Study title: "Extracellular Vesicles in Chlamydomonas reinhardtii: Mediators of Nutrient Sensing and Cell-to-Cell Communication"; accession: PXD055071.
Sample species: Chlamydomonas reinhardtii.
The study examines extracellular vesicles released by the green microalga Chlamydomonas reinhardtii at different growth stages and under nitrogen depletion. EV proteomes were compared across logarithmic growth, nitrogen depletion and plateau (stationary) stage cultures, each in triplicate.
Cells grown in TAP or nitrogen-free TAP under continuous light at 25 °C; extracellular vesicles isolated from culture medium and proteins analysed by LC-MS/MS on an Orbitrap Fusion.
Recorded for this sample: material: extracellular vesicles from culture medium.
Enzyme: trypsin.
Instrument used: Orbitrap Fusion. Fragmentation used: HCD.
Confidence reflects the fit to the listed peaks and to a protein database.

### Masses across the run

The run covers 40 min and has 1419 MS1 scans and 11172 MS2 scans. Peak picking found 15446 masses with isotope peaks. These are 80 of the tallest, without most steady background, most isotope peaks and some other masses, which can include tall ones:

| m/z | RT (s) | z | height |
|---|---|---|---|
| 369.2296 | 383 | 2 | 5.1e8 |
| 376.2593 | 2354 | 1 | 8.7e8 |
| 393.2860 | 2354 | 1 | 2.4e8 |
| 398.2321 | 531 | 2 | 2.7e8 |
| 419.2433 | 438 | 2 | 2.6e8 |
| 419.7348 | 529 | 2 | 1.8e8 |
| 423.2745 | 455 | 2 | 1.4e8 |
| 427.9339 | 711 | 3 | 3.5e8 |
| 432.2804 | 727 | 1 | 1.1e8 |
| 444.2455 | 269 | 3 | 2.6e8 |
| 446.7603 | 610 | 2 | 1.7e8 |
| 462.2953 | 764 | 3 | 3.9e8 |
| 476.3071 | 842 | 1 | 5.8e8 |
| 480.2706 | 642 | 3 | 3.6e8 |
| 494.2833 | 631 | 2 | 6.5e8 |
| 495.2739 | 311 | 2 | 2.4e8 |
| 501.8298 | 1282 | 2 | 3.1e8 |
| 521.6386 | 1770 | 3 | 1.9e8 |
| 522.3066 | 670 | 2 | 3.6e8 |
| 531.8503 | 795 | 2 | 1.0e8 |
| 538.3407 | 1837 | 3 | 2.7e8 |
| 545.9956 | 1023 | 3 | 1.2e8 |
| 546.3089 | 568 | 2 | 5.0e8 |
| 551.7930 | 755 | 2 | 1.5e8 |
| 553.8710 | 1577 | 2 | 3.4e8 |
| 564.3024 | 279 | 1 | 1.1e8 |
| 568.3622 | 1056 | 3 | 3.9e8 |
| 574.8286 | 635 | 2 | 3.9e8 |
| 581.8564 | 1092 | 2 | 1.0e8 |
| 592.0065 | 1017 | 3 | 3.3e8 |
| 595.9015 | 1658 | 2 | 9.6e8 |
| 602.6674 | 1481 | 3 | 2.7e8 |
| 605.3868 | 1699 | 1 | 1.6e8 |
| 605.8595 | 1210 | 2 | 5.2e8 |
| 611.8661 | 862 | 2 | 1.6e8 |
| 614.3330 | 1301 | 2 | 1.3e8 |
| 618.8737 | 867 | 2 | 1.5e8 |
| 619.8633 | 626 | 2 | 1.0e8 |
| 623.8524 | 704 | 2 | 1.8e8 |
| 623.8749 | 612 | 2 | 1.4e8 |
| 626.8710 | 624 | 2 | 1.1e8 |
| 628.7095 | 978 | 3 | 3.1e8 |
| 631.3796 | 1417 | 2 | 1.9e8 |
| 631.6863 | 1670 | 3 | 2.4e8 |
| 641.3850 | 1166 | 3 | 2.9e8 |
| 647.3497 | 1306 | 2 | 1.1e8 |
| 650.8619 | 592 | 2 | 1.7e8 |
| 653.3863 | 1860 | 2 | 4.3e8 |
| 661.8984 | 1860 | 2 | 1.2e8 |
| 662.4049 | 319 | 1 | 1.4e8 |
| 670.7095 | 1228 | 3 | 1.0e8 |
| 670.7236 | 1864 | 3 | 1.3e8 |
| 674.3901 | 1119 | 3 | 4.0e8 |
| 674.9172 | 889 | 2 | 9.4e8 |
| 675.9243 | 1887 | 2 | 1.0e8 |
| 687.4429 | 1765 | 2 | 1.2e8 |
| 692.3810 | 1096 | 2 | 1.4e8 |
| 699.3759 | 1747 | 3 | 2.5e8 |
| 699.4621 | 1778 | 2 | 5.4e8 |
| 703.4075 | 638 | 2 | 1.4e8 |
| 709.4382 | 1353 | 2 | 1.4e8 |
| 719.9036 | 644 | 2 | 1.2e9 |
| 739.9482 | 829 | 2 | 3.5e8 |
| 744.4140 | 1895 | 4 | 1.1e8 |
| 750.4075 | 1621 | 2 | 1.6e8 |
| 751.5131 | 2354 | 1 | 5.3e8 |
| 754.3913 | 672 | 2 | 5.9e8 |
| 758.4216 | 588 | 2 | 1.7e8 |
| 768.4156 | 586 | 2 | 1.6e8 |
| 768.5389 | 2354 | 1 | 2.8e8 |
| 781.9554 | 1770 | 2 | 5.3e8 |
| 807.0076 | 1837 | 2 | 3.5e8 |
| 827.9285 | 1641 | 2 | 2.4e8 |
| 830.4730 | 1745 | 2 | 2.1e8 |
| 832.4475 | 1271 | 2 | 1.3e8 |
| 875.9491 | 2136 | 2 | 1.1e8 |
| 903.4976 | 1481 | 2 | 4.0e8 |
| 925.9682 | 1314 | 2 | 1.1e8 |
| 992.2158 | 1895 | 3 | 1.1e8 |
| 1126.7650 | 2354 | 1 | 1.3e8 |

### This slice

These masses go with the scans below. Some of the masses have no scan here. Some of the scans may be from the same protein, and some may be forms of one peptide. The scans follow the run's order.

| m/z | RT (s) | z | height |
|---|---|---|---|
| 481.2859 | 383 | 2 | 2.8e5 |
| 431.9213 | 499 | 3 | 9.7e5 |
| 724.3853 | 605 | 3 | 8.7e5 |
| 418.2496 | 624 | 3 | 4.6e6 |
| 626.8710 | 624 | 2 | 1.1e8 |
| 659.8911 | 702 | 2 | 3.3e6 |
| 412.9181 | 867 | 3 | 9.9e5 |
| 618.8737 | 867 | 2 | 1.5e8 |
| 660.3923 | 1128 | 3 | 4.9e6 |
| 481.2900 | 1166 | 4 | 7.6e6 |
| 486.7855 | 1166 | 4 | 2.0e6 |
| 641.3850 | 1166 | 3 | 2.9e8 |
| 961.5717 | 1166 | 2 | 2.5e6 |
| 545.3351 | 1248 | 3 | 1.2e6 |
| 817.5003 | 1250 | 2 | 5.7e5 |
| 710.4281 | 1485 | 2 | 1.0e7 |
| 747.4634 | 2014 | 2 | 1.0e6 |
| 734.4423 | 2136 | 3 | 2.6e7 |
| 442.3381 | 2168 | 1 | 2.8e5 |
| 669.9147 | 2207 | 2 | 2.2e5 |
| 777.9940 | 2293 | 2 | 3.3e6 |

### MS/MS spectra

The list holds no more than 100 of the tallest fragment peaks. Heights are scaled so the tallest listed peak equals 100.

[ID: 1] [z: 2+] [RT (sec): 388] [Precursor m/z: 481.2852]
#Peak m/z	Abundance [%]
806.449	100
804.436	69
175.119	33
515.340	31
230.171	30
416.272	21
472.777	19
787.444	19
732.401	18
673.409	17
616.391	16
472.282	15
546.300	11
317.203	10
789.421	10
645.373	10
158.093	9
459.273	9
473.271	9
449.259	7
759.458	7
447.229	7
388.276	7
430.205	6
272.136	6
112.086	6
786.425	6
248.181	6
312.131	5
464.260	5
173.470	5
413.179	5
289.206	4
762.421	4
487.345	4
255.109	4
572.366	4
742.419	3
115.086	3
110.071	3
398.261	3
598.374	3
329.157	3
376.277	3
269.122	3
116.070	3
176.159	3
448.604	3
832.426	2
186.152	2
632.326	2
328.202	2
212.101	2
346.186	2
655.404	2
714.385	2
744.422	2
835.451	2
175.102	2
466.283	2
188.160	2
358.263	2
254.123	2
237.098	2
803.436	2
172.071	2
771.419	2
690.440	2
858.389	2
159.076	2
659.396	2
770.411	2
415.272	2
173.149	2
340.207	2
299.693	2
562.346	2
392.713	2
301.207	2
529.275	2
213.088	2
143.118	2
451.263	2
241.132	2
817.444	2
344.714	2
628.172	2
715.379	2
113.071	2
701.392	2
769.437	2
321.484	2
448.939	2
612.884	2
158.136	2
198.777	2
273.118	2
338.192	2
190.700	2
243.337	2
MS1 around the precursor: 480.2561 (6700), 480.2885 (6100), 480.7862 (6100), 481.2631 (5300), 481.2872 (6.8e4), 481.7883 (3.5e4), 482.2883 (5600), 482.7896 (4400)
Best match: [TMT6plex]-SVVTGNR (very strong)
From: TRP C-terminal domain-containing protein (CHLRE_01g052750v5, A0A2K3E857)
Explained peaks: y(1) = 175.119 | b(3) = 515.340 | tag ion = 230.171 | b(2) = 416.272 | precursor-NH3^2 = 472.777 | b(6) = 787.444 | b(5) = 673.409 | b(4) = 616.391 | precursor-H2O^2 = 472.282 | y(5) = 546.300 | b(1) = 317.203 | y(6) = 645.373 | y(1)-NH3 = 158.093 | a(6) = 759.458 | y(4) = 447.229 | a(2) = 388.276 | y(4)-NH3 = 430.205 | y(2)-NH3 = 272.136 | imm R-NH3 = 112.086 | a(1) = 289.206 | a(3) = 487.345 | TGN-H2O internal = 255.109 | b(2)-H2O = 398.261 | b(4)-H2O = 598.374 | y(3)-NH3 = 329.157 | y(3) = 346.186 | b(5)-H2O = 655.404 | y(5)-NH3 = 529.275 | b(6)-H2O = 769.437 | TGN internal = 273.118

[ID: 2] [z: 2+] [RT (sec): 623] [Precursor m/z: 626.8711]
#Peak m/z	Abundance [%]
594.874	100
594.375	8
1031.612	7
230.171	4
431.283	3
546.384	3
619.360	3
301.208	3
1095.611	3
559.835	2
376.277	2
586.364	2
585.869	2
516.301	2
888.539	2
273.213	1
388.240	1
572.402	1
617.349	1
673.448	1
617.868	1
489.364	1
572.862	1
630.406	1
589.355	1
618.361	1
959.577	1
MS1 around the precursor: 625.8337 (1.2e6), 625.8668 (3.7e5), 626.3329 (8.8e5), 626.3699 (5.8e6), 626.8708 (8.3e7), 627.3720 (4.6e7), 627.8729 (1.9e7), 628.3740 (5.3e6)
Best match: [TMT6plex]-ASQTM[Oxidation]LK[TMT6plex] (strong)
From: Uncharacterized protein (CHLRE_18g750047v5, A0A2K3CNK7)
Explained peaks: precursor-CH4SO^2 = 594.874 | tag ion = 230.171 | b(1) = 301.208 | y(1) = 376.277 | b(3) = 516.301 | y(6)-CH4SO = 888.539 | a(1) = 273.213 | b(2) = 388.240 | y(3)-CH4SO = 572.402 | b(4) = 617.349 | y(4)-CH4SO = 673.448 | precursor-H2O^2 = 617.868 | y(2) = 489.364 | a(4) = 589.355 | precursor-NH3^2 = 618.361

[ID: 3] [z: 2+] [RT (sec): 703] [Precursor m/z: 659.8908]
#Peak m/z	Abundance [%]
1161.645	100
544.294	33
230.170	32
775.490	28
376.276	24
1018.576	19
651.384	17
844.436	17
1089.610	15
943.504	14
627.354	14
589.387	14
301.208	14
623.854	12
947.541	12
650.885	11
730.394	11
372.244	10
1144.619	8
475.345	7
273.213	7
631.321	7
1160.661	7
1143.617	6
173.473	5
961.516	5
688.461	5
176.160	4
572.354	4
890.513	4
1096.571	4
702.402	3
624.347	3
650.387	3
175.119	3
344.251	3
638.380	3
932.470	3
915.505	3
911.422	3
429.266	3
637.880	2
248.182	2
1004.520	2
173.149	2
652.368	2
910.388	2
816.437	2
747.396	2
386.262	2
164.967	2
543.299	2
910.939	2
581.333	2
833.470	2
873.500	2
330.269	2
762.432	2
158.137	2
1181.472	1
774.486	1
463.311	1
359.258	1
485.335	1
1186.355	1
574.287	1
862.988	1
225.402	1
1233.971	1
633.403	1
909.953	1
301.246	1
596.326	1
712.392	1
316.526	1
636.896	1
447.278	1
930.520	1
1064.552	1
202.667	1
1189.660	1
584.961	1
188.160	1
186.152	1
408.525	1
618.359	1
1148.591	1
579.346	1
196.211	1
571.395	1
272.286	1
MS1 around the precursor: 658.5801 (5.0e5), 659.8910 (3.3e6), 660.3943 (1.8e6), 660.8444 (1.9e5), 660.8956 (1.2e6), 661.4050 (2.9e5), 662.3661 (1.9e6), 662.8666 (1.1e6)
Best match: [TMT6plex]-AAGDSVNVK[TMT6plex] (very strong)
From: Uncharacterized protein (CHLRE_18g750047v5, A0A2K3CNK7)
Explained peaks: b(4) = 544.294 | tag ion = 230.170 | y(5) = 775.490 | y(1) = 376.276 | y(8) = 1018.576 | precursor-NH3^2 = 651.384 | b(7) = 844.436 | b(8) = 943.504 | y(3) = 589.387 | b(1) = 301.208 | y(7) = 947.541 | precursor-H2O^2 = 650.885 | b(6) = 730.394 | b(2) = 372.244 | y(2) = 475.345 | a(1) = 273.213 | b(5) = 631.321 | y(4) = 688.461 | y(3)-NH3 = 572.354 | y(6) = 890.513 | a(6) = 702.402 | a(2) = 344.251 | a(8) = 915.505 | b(3) = 429.266 | a(7) = 816.437 | b(6)-H2O = 712.392 | y(7)-NH3 = 930.520

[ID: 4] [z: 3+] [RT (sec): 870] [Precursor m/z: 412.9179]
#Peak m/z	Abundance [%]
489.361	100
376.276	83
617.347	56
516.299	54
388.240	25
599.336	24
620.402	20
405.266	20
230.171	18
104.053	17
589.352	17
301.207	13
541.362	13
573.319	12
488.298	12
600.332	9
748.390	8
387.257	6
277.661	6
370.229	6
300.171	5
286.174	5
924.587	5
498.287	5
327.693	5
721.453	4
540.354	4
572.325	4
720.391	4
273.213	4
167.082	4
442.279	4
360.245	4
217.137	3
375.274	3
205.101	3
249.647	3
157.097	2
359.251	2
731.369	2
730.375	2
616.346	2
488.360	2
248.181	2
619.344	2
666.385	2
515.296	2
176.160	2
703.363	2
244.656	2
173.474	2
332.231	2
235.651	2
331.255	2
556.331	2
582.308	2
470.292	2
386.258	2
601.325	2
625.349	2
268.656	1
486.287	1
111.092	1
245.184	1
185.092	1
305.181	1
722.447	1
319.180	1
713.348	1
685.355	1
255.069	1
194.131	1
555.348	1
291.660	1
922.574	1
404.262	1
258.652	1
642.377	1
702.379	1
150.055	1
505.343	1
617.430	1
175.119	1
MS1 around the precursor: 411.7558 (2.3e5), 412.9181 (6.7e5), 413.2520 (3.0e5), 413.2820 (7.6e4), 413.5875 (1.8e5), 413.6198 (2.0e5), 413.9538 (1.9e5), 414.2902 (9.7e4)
Relative to scan 2, this peptide measures about 16.00 Da lighter. Recurring here: that scan's b(1), b(2), b(3), b(4), y(1) and y(2).
Best match: [TMT6plex]-ASQTMLK[TMT6plex] (very strong)
From: Uncharacterized protein (CHLRE_18g750047v5, A0A2K3CNK7)
Explained peaks: y(2) = 489.361 | y(1) = 376.276 | b(4) = 617.347 | b(3) = 516.299 | b(2) = 388.240 | b(4)-H2O = 599.336 | y(3) = 620.402 | tag ion = 230.171 | imm M = 104.053 | a(4) = 589.352 | b(1) = 301.207 | b(5) = 748.390 | b(2)-H2O = 370.229 | b(3)-H2O = 498.287 | y(4) = 721.453 | a(5) = 720.391 | a(1) = 273.213 | a(2) = 360.245 | y(1)-NH3 = 359.251 | b(5)-H2O = 730.375 | y(2)^2 = 245.184

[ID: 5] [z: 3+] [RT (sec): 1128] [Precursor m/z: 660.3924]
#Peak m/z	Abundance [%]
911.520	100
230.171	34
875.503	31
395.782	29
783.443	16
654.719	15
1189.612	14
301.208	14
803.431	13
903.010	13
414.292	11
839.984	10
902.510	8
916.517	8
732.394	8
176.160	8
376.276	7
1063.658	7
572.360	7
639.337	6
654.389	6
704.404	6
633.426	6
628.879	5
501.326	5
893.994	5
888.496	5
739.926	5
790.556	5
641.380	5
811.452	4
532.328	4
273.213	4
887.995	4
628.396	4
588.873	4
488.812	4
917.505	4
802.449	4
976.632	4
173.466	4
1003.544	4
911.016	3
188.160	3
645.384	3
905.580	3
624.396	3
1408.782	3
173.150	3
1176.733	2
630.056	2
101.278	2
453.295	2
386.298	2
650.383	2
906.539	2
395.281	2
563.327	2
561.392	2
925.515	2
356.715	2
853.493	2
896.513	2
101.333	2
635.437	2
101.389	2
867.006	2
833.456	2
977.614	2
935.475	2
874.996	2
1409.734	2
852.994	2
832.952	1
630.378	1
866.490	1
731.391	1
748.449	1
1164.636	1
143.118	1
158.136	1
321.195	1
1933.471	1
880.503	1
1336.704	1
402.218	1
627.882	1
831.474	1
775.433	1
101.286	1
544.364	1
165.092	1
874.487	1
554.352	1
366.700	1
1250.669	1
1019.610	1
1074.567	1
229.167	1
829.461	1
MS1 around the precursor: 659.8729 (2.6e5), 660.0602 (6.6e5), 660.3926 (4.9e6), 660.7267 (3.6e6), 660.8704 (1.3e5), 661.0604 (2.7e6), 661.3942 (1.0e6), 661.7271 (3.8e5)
Best match: [TMT6plex]-AISAC[Carbamidomethyl]ALSAD[Carbamidomethyl]K[TMT6plex]K[TMT6plex] (strong)
From: Uncharacterized protein (CHLRE_18g750047v5, A0A2K3CNK7)
Explained peaks: tag ion = 230.171 | y(10)^2 = 783.443 | precursor-NH3^3 = 654.719 | b(1) = 301.208 | b(6) = 803.431 | b(2) = 414.292 | y(11)^2 = 839.984 | b(7) = 916.517 | b(5) = 732.394 | y(1) = 376.276 | y(5) = 1063.658 | b(4) = 572.360 | precursor-H2O^3 = 654.389 | y(8)^2 = 704.404 | b(3) = 501.326 | y(9)^2 = 739.926 | y(5)^2 = 532.328 | a(1) = 273.213 | y(6)^2 = 588.873 | y(4)^2 = 488.812 | b(11)^2 = 802.449 | y(4) = 976.632 | b(8) = 1003.544 | y(3) = 905.580 | y(7)^2 = 624.396 | y(6) = 1176.733 | y(3)^2 = 453.295 | a(2) = 386.298 | y(11)-NH3^2 = 831.474 | a(6) = 775.433 | a(4) = 544.364 | b(4)-H2O = 554.352

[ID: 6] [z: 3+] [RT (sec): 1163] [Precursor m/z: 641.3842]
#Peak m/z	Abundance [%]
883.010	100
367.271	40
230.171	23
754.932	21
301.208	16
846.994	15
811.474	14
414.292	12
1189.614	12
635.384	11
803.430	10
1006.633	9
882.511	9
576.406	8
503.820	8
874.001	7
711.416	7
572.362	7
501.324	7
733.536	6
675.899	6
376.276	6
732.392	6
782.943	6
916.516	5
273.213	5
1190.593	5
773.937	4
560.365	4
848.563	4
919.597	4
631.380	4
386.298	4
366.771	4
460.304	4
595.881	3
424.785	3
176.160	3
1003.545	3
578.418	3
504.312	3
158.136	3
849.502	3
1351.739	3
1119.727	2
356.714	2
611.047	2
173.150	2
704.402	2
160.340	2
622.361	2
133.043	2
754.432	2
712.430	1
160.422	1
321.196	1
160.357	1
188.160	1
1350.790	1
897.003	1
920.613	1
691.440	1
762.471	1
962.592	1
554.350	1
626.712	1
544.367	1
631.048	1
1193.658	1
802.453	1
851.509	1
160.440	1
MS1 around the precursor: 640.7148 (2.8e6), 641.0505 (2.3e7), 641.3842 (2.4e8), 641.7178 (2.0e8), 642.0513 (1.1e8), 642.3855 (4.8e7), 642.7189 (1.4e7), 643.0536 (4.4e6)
Relative to scan 5, the neutral mass is about 57.02 Da lighter. Recurring here: that scan's b(2), b(3), b(4), b(5), b(6), b(7), b(8) and y(1). Shifted by that mass, divided by the ion's charge: scan 5's b(11)^2 to 773.937, y(3) to 848.563, y(3)^2 to 424.785, y(4) to 919.597, y(4)^2 to 460.304.
Best match: [TMT6plex]-AISAC[Carbamidomethyl]ALSADK[TMT6plex]K[TMT6plex] (very strong)
From: Uncharacterized protein (CHLRE_18g750047v5, A0A2K3CNK7)
Explained peaks: y(2)^2 = 367.271 | tag ion = 230.171 | y(10)^2 = 754.932 | b(1) = 301.208 | y(11)^2 = 811.474 | b(2) = 414.292 | b(10) = 1189.614 | precursor-H2O^3 = 635.384 | b(6) = 803.430 | y(5) = 1006.633 | y(5)^2 = 503.820 | y(9)^2 = 711.416 | b(4) = 572.362 | b(3) = 501.324 | y(2) = 733.536 | y(8)^2 = 675.899 | y(1) = 376.276 | b(5) = 732.392 | b(7) = 916.516 | a(1) = 273.213 | b(11)^2 = 773.937 | y(6)^2 = 560.365 | y(3) = 848.563 | y(4) = 919.597 | a(2) = 386.298 | y(4)^2 = 460.304 | y(7)^2 = 595.881 | y(3)^2 = 424.785 | b(8) = 1003.545 | y(6) = 1119.727 | a(5) = 704.402 | imm C(cam) = 133.043 | y(8) = 1350.790 | b(4)-H2O = 554.350 | a(4) = 544.367

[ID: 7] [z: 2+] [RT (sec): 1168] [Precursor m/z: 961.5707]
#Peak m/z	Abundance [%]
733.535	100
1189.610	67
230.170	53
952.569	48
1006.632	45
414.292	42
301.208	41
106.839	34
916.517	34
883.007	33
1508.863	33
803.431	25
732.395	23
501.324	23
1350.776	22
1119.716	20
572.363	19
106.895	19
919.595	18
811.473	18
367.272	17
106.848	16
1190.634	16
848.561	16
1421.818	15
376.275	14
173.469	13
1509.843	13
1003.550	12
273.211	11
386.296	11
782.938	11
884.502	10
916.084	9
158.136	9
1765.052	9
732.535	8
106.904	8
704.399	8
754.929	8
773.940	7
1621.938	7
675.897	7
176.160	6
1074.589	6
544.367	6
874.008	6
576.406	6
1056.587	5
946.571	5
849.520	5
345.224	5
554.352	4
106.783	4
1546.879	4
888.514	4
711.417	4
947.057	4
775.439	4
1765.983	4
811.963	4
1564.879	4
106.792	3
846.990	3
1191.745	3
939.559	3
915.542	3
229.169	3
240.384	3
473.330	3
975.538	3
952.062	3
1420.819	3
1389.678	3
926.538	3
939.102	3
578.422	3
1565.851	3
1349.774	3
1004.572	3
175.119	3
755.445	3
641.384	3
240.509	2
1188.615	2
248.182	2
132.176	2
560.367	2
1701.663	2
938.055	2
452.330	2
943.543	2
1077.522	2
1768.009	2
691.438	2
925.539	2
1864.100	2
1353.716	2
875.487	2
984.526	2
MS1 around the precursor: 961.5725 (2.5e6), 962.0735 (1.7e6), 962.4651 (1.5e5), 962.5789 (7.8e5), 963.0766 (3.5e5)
Same neutral mass as scan 6, at another charge and at about the same time. Recurring here: scan 6's y(5), y(6), y(6)^2, y(8), y(8)^2, y(9)^2, y(10)^2 and y(11)^2.
Best match: [TMT6plex]-AISAC[Carbamidomethyl]ALSADK[TMT6plex]K[TMT6plex] (very strong)
From: Uncharacterized protein (CHLRE_18g750047v5, A0A2K3CNK7)
Explained peaks: y(2) = 733.535 | b(10) = 1189.610 | tag ion = 230.170 | precursor-H2O^2 = 952.569 | y(5) = 1006.632 | b(2) = 414.292 | b(1) = 301.208 | b(7) = 916.517 | y(10) = 1508.863 | b(6) = 803.431 | b(5) = 732.395 | b(3) = 501.324 | y(8) = 1350.776 | y(6) = 1119.716 | b(4) = 572.363 | y(4) = 919.595 | y(11)^2 = 811.473 | y(3) = 848.561 | y(9) = 1421.818 | y(1) = 376.275 | b(8) = 1003.550 | a(1) = 273.211 | a(2) = 386.296 | a(5) = 704.399 | y(10)^2 = 754.929 | b(11)^2 = 773.940 | y(11) = 1621.938 | y(8)^2 = 675.897 | b(9) = 1074.589 | a(4) = 544.367 | b(4)-H2O = 554.352 | b(11) = 1546.879 | a(7) = 888.514 | y(9)^2 = 711.417 | a(6) = 775.439 | a(3) = 473.330 | y(6)^2 = 560.367

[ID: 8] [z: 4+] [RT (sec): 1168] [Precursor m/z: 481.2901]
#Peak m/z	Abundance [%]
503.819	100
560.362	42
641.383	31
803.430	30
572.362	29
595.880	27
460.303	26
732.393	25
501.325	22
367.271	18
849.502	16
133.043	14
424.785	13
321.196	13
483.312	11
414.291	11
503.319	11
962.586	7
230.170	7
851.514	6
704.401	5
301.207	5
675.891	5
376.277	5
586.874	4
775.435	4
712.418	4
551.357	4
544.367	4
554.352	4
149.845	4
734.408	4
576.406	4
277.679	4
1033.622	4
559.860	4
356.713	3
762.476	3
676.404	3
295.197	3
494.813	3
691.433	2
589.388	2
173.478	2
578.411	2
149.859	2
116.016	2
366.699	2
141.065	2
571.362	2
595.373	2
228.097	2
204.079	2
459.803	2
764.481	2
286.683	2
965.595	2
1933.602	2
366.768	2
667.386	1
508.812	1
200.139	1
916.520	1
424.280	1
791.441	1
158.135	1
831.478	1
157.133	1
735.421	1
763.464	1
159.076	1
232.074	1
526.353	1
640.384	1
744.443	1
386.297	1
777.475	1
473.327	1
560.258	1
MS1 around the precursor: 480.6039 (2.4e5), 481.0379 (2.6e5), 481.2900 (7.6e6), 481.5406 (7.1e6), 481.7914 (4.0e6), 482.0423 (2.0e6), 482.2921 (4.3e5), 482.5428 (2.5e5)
The same neutral mass as scan 6, in a different charge state and at about the same time. Recurring here: scan 6's y(1), y(2)^2, y(3)^2, y(4)^2, y(5)^2, y(6)^2, y(7)^2 and y(8)^2.
Best match: [TMT6plex]-AISAC[Carbamidomethyl]ALSADK[TMT6plex]K[TMT6plex] (very strong)
From: Uncharacterized protein (CHLRE_18g750047v5, A0A2K3CNK7)
Explained peaks: y(5)^2 = 503.819 | y(6)^2 = 560.362 | precursor^3 = 641.383 | b(6) = 803.430 | b(4) = 572.362 | y(7)^2 = 595.880 | y(4)^2 = 460.303 | b(5) = 732.393 | b(3) = 501.325 | y(2)^2 = 367.271 | imm C(cam) = 133.043 | y(3)^2 = 424.785 | b(3)-H2O = 483.312 | b(2) = 414.291 | tag ion = 230.170 | a(5) = 704.401 | b(1) = 301.207 | y(8)^2 = 675.891 | y(1) = 376.277 | y(7)-H2O^2 = 586.874 | a(6) = 775.435 | y(6)-H2O^2 = 551.357 | a(4) = 544.367 | b(4)-H2O = 554.352 | y(5)-H2O^2 = 494.813 | SA-H2O internal = 141.065 | AC[Carbamidomethyl]-CO internal = 204.079 | y(8)-NH3^2 = 667.386 | b(7) = 916.520 | SA internal = 159.076 | AC[Carbamidomethyl] internal = 232.074 | a(2) = 386.297 | a(3) = 473.327

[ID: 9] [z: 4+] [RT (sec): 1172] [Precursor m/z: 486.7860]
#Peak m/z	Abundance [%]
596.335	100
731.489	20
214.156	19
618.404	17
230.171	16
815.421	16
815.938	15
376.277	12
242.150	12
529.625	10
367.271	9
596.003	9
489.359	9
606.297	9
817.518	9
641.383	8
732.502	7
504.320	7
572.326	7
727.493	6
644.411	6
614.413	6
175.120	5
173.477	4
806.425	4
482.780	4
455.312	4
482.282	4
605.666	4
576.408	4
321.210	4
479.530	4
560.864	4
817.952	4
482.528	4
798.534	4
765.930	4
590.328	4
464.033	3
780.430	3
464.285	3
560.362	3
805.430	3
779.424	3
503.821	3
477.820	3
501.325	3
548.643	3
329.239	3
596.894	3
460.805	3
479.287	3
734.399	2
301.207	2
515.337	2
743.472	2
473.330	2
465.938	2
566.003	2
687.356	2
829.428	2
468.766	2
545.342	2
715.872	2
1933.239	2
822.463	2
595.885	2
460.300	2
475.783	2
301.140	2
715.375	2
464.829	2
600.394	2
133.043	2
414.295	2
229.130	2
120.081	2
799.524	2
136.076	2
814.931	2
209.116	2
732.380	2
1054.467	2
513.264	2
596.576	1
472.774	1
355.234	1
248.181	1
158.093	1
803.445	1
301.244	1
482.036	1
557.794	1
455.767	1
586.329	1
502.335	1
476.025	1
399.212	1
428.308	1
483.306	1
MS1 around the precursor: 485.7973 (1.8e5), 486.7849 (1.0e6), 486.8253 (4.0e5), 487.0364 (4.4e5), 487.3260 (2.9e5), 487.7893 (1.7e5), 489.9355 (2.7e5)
Best match: no reliable match

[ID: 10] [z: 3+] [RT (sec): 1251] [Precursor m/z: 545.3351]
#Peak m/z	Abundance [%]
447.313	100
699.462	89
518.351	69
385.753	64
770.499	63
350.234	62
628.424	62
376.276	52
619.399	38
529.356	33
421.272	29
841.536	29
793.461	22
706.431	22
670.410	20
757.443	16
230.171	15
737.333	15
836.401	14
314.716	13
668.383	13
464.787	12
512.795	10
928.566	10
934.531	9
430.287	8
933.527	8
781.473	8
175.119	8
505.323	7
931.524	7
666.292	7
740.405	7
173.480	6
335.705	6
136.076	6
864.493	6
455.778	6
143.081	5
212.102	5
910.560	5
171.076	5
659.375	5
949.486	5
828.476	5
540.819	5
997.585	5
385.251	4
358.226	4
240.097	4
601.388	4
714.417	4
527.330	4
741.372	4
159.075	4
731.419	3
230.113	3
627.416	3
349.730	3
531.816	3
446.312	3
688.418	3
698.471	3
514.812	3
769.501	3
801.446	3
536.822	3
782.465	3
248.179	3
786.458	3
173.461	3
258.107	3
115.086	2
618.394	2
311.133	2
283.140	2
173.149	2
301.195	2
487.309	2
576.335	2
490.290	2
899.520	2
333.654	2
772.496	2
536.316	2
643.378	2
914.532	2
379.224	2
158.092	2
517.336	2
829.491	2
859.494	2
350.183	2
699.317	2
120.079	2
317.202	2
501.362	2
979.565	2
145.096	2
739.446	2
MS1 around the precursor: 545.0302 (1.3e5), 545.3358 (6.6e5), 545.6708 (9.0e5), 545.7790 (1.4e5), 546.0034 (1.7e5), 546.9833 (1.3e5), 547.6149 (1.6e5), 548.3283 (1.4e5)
Best match: [TMT6plex]-SIVVAAASSTAAK[TMT6plex] (very strong)
From: Uncharacterized protein (CHLRE_18g750047v5, A0A2K3CNK7)
Explained peaks: y(2) = 447.313 | b(5) = 699.462 | y(3) = 518.351 | b(6) = 770.499 | b(4) = 628.424 | y(1) = 376.276 | y(4) = 619.399 | b(3) = 529.356 | b(7) = 841.536 | y(6) = 793.461 | y(5) = 706.431 | tag ion = 230.171 | b(8) = 928.566 | b(2) = 430.287 | y(7) = 864.493 | AA internal = 143.081 | AAS-H2O internal = 212.102 | b(8)-H2O = 910.560 | b(9)-H2O = 997.585 | y(4)-H2O = 601.388 | AS internal = 159.075 | AAS internal = 230.113 | y(5)-H2O = 688.418 | AA-CO internal = 115.086 | y(4)-H2O^2 = 301.195 | b(1) = 317.202 | a(3) = 501.362

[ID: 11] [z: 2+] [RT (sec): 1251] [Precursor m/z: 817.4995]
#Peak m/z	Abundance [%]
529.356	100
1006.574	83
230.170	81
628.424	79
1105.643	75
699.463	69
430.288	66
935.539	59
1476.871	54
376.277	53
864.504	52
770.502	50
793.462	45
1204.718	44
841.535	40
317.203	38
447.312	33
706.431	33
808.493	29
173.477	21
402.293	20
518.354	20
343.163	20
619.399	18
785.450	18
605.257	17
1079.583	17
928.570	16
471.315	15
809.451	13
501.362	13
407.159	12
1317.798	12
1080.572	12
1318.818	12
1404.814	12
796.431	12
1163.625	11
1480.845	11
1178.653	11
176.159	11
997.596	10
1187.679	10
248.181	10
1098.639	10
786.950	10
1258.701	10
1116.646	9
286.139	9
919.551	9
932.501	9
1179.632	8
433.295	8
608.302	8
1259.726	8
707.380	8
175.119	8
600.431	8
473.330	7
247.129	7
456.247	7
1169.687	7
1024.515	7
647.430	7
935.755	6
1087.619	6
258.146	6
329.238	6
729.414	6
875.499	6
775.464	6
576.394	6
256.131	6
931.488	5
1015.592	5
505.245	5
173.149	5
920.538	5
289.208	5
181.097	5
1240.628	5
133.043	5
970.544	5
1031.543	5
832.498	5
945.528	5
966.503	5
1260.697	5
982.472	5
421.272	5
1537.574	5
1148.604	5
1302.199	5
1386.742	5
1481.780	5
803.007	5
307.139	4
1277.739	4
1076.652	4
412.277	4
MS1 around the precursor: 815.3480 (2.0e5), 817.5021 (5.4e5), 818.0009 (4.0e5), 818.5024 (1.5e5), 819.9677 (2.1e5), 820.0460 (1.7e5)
Same neutral mass as scan 10, at another charge and at about the same time. Recurring here: that scan's b(8), y(1), y(2), y(3), y(4), y(5), y(6) and y(7).
Best match: [TMT6plex]-SIVVAAASSTAAK[TMT6plex] (very strong)
From: Uncharacterized protein (CHLRE_18g750047v5, A0A2K3CNK7)
Explained peaks: b(3) = 529.356 | y(9) = 1006.574 | tag ion = 230.170 | b(4) = 628.424 | y(10) = 1105.643 | b(5) = 699.463 | b(2) = 430.288 | y(8) = 935.539 | y(1) = 376.277 | y(7) = 864.504 | b(6) = 770.502 | y(6) = 793.462 | y(11) = 1204.718 | b(7) = 841.535 | b(1) = 317.203 | y(2) = 447.312 | y(5) = 706.431 | precursor-H2O^2 = 808.493 | a(2) = 402.293 | y(3) = 518.354 | y(4) = 619.399 | b(8) = 928.570 | a(3) = 501.362 | y(12) = 1317.798 | b(9)-H2O = 997.596 | b(11) = 1187.679 | b(10)-H2O = 1098.639 | b(10) = 1116.646 | a(4) = 600.431 | b(11)-H2O = 1169.687 | b(9) = 1015.592 | a(1) = 289.208 | b(2)-H2O = 412.277

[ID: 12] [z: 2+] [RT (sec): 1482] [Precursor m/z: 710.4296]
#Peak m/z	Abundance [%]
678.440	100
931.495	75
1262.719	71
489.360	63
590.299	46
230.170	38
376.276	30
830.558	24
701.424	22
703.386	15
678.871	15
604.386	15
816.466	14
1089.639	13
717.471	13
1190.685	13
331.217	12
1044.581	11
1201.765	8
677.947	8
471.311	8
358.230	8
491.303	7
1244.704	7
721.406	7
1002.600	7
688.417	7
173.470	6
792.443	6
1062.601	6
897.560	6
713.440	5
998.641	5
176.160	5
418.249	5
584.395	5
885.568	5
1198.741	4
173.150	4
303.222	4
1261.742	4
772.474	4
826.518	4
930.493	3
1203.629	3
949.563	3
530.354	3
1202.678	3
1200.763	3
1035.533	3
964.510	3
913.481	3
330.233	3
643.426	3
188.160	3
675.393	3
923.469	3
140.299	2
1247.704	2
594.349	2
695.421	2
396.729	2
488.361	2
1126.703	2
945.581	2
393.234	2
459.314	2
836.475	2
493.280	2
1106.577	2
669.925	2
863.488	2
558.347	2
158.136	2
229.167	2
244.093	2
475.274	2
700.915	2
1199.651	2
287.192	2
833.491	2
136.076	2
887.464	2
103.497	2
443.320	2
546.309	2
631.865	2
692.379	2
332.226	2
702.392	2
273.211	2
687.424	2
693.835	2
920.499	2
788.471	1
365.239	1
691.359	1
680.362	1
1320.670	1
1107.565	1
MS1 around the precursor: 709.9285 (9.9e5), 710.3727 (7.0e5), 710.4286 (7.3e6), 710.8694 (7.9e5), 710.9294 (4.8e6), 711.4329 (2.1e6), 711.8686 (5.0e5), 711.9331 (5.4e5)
Best match: [TMT6plex]-TSGDILDIK[TMT6plex] (very strong)
From: Uncharacterized protein (CHLRE_18g750047v5, A0A2K3CNK7)
Explained peaks: b(7) = 931.495 | y(2) = 489.360 | b(4) = 590.299 | tag ion = 230.170 | y(1) = 376.276 | y(5) = 830.558 | precursor-H2O^2 = 701.424 | b(5) = 703.386 | y(3) = 604.386 | b(6) = 816.466 | y(8) = 1089.639 | y(4) = 717.471 | b(1) = 331.217 | b(8) = 1044.581 | y(7) = 1002.600 | b(2) = 418.249 | a(1) = 303.222 | b(7)-H2O = 913.481 | a(5) = 675.393 | y(6) = 945.581 | b(3) = 475.274 | a(6) = 788.471

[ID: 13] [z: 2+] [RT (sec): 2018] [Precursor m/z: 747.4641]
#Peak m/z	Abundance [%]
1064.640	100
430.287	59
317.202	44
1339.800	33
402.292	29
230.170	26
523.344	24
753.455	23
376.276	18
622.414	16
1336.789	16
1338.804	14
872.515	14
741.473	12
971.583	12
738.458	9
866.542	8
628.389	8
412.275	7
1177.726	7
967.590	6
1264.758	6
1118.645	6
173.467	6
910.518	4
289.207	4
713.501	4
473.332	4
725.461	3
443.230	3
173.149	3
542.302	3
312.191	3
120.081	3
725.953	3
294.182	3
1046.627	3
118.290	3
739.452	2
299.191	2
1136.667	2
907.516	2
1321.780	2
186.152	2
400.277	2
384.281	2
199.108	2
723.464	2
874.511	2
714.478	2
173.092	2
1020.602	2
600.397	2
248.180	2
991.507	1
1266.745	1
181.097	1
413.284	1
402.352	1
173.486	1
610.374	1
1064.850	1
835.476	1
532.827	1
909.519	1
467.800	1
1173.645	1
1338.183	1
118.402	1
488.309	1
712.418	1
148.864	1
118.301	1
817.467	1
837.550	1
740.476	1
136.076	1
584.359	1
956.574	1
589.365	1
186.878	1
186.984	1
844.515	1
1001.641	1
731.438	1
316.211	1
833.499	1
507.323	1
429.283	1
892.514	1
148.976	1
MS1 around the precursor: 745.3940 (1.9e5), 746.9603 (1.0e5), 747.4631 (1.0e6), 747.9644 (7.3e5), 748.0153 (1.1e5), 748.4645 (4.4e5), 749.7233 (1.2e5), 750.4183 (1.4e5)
Best match: [TMT6plex]-SIPTIMVFK[TMT6plex] (very strong)
From: Thioredoxin M-type, chloroplastic (TRXM, P23400)
Explained peaks: y(7) = 1064.640 | b(2) = 430.287 | b(1) = 317.202 | a(2) = 402.292 | tag ion = 230.170 | y(2) = 523.344 | y(4) = 753.455 | y(1) = 376.276 | y(3) = 622.414 | b(6) = 872.515 | b(5) = 741.473 | b(7) = 971.583 | precursor-H2O^2 = 738.458 | y(5) = 866.542 | b(4) = 628.389 | b(2)-H2O = 412.275 | y(8) = 1177.726 | y(6) = 967.590 | b(8) = 1118.645 | a(1) = 289.207 | PTIMV internal = 542.302 | IPT internal = 312.191 | imm F = 120.081 | IPT-H2O internal = 294.182 | y(7)-H2O = 1046.627 | PT internal = 199.108 | b(5)-H2O = 723.464 | a(4) = 600.397 | PT-H2O internal = 181.097 | b(4)-H2O = 610.374 | y(7)^2 = 532.827 | y(8)^2 = 589.365 | a(6) = 844.515

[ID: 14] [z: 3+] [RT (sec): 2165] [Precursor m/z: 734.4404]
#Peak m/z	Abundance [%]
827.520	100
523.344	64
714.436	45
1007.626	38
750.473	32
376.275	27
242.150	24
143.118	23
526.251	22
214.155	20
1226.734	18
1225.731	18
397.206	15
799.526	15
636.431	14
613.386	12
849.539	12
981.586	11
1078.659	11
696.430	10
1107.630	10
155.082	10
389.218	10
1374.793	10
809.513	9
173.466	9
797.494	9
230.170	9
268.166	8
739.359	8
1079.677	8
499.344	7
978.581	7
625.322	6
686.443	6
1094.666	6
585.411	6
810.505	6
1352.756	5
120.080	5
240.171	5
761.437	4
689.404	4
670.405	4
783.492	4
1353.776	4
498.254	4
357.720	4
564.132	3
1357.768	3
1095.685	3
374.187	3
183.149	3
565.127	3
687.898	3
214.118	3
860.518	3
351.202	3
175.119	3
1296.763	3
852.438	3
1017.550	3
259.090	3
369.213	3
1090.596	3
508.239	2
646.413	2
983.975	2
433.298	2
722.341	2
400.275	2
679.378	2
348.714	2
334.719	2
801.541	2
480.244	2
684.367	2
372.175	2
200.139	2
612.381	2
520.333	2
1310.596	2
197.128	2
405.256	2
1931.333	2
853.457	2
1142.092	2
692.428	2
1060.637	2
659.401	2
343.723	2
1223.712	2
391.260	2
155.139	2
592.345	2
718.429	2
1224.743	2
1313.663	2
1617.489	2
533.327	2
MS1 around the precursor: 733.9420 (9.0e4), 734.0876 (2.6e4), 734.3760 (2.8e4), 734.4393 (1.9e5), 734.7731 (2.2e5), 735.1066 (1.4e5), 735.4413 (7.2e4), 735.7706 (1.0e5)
Best match: [TMT6plex]-LGVNTIPGIEEVNIFK[TMT6plex] (very strong)
From: Nascent polypeptide-associated complex subunit beta (CHLRE_03g213537v5, A8JBX6)
Explained peaks: b(6) = 827.520 | y(2) = 523.344 | b(5) = 714.436 | y(4) = 750.473 | y(1) = 376.275 | PGIEE internal = 526.251 | PGIE internal = 397.206 | a(6) = 799.526 | y(3) = 636.431 | b(4) = 613.386 | y(5) = 849.539 | b(8) = 981.586 | b(5)-H2O = 696.430 | y(7) = 1107.630 | PG internal = 155.082 | y(10) = 1374.793 | b(6)-H2O = 809.513 | tag ion = 230.170 | IPG internal = 268.166 | b(3) = 499.344 | y(6) = 978.581 | PGIEEV internal = 625.322 | a(5) = 686.443 | b(9) = 1094.666 | b(6)-NH3 = 810.505 | b(11) = 1352.756 | imm F = 120.080 | y(10)-NH3 = 1357.768 | y(10)^2 = 687.898 | VN internal = 214.118 | EE internal = 259.090 | TIPG internal = 369.213 | y(7)-NH3 = 1090.596 | b(2) = 400.275 | y(10)-NH3^2 = 679.378 | IEE internal = 372.175 | b(10) = 1223.712

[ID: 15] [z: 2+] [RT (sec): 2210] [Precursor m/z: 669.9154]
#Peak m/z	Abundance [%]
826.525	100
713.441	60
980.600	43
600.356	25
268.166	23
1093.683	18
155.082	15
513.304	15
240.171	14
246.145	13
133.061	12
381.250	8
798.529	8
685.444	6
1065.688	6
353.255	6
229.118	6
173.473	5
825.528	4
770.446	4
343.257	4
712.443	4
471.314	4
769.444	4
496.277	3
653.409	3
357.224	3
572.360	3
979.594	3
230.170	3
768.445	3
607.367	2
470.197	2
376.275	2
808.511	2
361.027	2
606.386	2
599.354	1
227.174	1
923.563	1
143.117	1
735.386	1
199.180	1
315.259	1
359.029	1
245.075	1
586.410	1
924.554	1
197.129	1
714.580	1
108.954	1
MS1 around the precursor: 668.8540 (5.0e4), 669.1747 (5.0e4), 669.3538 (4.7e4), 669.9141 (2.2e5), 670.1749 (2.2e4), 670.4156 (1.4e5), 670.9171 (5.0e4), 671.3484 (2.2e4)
Best match: [TMT6plex]-IQELLPGILN (very strong)
From: Nascent polypeptide-associated complex subunit beta (CHLRE_03g213537v5, A8JBX6)
Explained peaks: b(5) = 826.525 | b(4) = 713.441 | b(7) = 980.600 | b(3) = 600.356 | LPG internal = 268.166 | b(8) = 1093.683 | PG internal = 155.082 | y(5) = 513.304 | y(2) = 246.145 | y(1) = 133.061 | LLPG internal = 381.250 | a(5) = 798.529 | a(4) = 685.444 | a(8) = 1065.688 | y(2)-NH3 = 229.118 | b(1) = 343.257 | b(2) = 471.314 | y(5)-NH3 = 496.277 | a(3) = 572.360 | tag ion = 230.170 | b(5)-H2O = 808.511 | LL internal = 227.174 | LL-CO internal = 199.180 | a(1) = 315.259

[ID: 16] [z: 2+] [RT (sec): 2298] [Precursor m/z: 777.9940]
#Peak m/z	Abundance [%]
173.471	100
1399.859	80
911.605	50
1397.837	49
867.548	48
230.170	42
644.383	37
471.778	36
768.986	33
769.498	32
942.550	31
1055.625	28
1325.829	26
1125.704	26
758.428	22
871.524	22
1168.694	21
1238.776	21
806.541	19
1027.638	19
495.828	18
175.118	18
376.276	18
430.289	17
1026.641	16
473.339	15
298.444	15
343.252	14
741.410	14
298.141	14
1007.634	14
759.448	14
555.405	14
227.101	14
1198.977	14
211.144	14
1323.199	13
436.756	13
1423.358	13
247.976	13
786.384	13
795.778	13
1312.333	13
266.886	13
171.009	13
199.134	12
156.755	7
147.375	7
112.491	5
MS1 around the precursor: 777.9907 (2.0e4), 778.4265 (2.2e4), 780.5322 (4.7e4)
Best match: [TMT6plex]-SLVDNLALLVLR (very strong)
From: Uncharacterized protein (CHLRE_01g050700v5, A0A2K3E810)
Explained peaks: y(8) = 911.605 | tag ion = 230.170 | b(4) = 644.383 | precursor-H2O^2 = 768.986 | b(7) = 942.550 | b(8) = 1055.625 | y(10) = 1125.704 | b(5) = 758.428 | b(6) = 871.524 | b(9) = 1168.694 | y(11) = 1238.776 | a(8) = 1027.638 | y(1) = 175.118 | b(2) = 430.289 | y(9) = 1026.641 | b(5)-NH3 = 741.410

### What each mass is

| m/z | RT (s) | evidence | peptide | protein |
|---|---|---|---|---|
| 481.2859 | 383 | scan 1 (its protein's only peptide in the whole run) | [TMT6plex]-SVVTGNR | TRP C-terminal domain-containing protein (A0A2K3E857) (rests on one peptide) |
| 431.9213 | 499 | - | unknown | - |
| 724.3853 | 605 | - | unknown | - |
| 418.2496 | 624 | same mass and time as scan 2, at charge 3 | [TMT6plex]-ASQTM[Oxidation]LK[TMT6plex] | Uncharacterized protein (A0A2K3CNK7) |
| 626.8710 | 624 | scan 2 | [TMT6plex]-ASQTM[Oxidation]LK[TMT6plex] | Uncharacterized protein (A0A2K3CNK7) |
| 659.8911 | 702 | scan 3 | [TMT6plex]-AAGDSVNVK[TMT6plex] | Uncharacterized protein (A0A2K3CNK7) |
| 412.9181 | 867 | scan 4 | [TMT6plex]-ASQTMLK[TMT6plex] | Uncharacterized protein (A0A2K3CNK7) |
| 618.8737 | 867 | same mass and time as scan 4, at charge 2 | [TMT6plex]-ASQTMLK[TMT6plex] | Uncharacterized protein (A0A2K3CNK7) |
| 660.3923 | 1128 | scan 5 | [TMT6plex]-AISAC[Carbamidomethyl]ALSAD[Carbamidomethyl]K[TMT6plex]K[TMT6plex] | Uncharacterized protein (A0A2K3CNK7) |
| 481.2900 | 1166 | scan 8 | [TMT6plex]-AISAC[Carbamidomethyl]ALSADK[TMT6plex]K[TMT6plex] | Uncharacterized protein (A0A2K3CNK7) |
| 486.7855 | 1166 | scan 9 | unknown | - |
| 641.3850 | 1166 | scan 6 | [TMT6plex]-AISAC[Carbamidomethyl]ALSADK[TMT6plex]K[TMT6plex] | Uncharacterized protein (A0A2K3CNK7) |
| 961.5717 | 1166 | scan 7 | [TMT6plex]-AISAC[Carbamidomethyl]ALSADK[TMT6plex]K[TMT6plex] | Uncharacterized protein (A0A2K3CNK7) |
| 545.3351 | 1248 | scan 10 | [TMT6plex]-SIVVAAASSTAAK[TMT6plex] | Uncharacterized protein (A0A2K3CNK7) |
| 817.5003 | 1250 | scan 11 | [TMT6plex]-SIVVAAASSTAAK[TMT6plex] | Uncharacterized protein (A0A2K3CNK7) |
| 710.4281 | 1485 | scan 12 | [TMT6plex]-TSGDILDIK[TMT6plex] | Uncharacterized protein (A0A2K3CNK7) |
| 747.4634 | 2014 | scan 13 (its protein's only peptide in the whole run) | [TMT6plex]-SIPTIMVFK[TMT6plex] | TRXM (rests on one peptide) |
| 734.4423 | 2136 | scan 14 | [TMT6plex]-LGVNTIPGIEEVNIFK[TMT6plex] | Nascent polypeptide-associated complex subunit beta (A8JBX6) |
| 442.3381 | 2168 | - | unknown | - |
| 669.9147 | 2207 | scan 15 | [TMT6plex]-IQELLPGILN | Nascent polypeptide-associated complex subunit beta (A8JBX6) |
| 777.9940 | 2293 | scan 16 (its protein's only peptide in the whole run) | [TMT6plex]-SLVDNLALLVLR | Uncharacterized protein (A0A2K3E810) (rests on one peptide) |

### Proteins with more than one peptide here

- Scans 2, 3, 4, 5, 6, 7, 8, 10, 11 and 12: 5 peptides of Uncharacterized protein (CHLRE_18g750047v5, A0A2K3CNK7). These scans cover residues 417-425, 482-506, 731-739 and 843-849 of its 4534 residues.
- Scans 14 and 15: 2 peptides of Nascent polypeptide-associated complex subunit beta (CHLRE_03g213537v5, A8JBX6). These scans cover residues 46-61 and 93-102 of its 163 residues.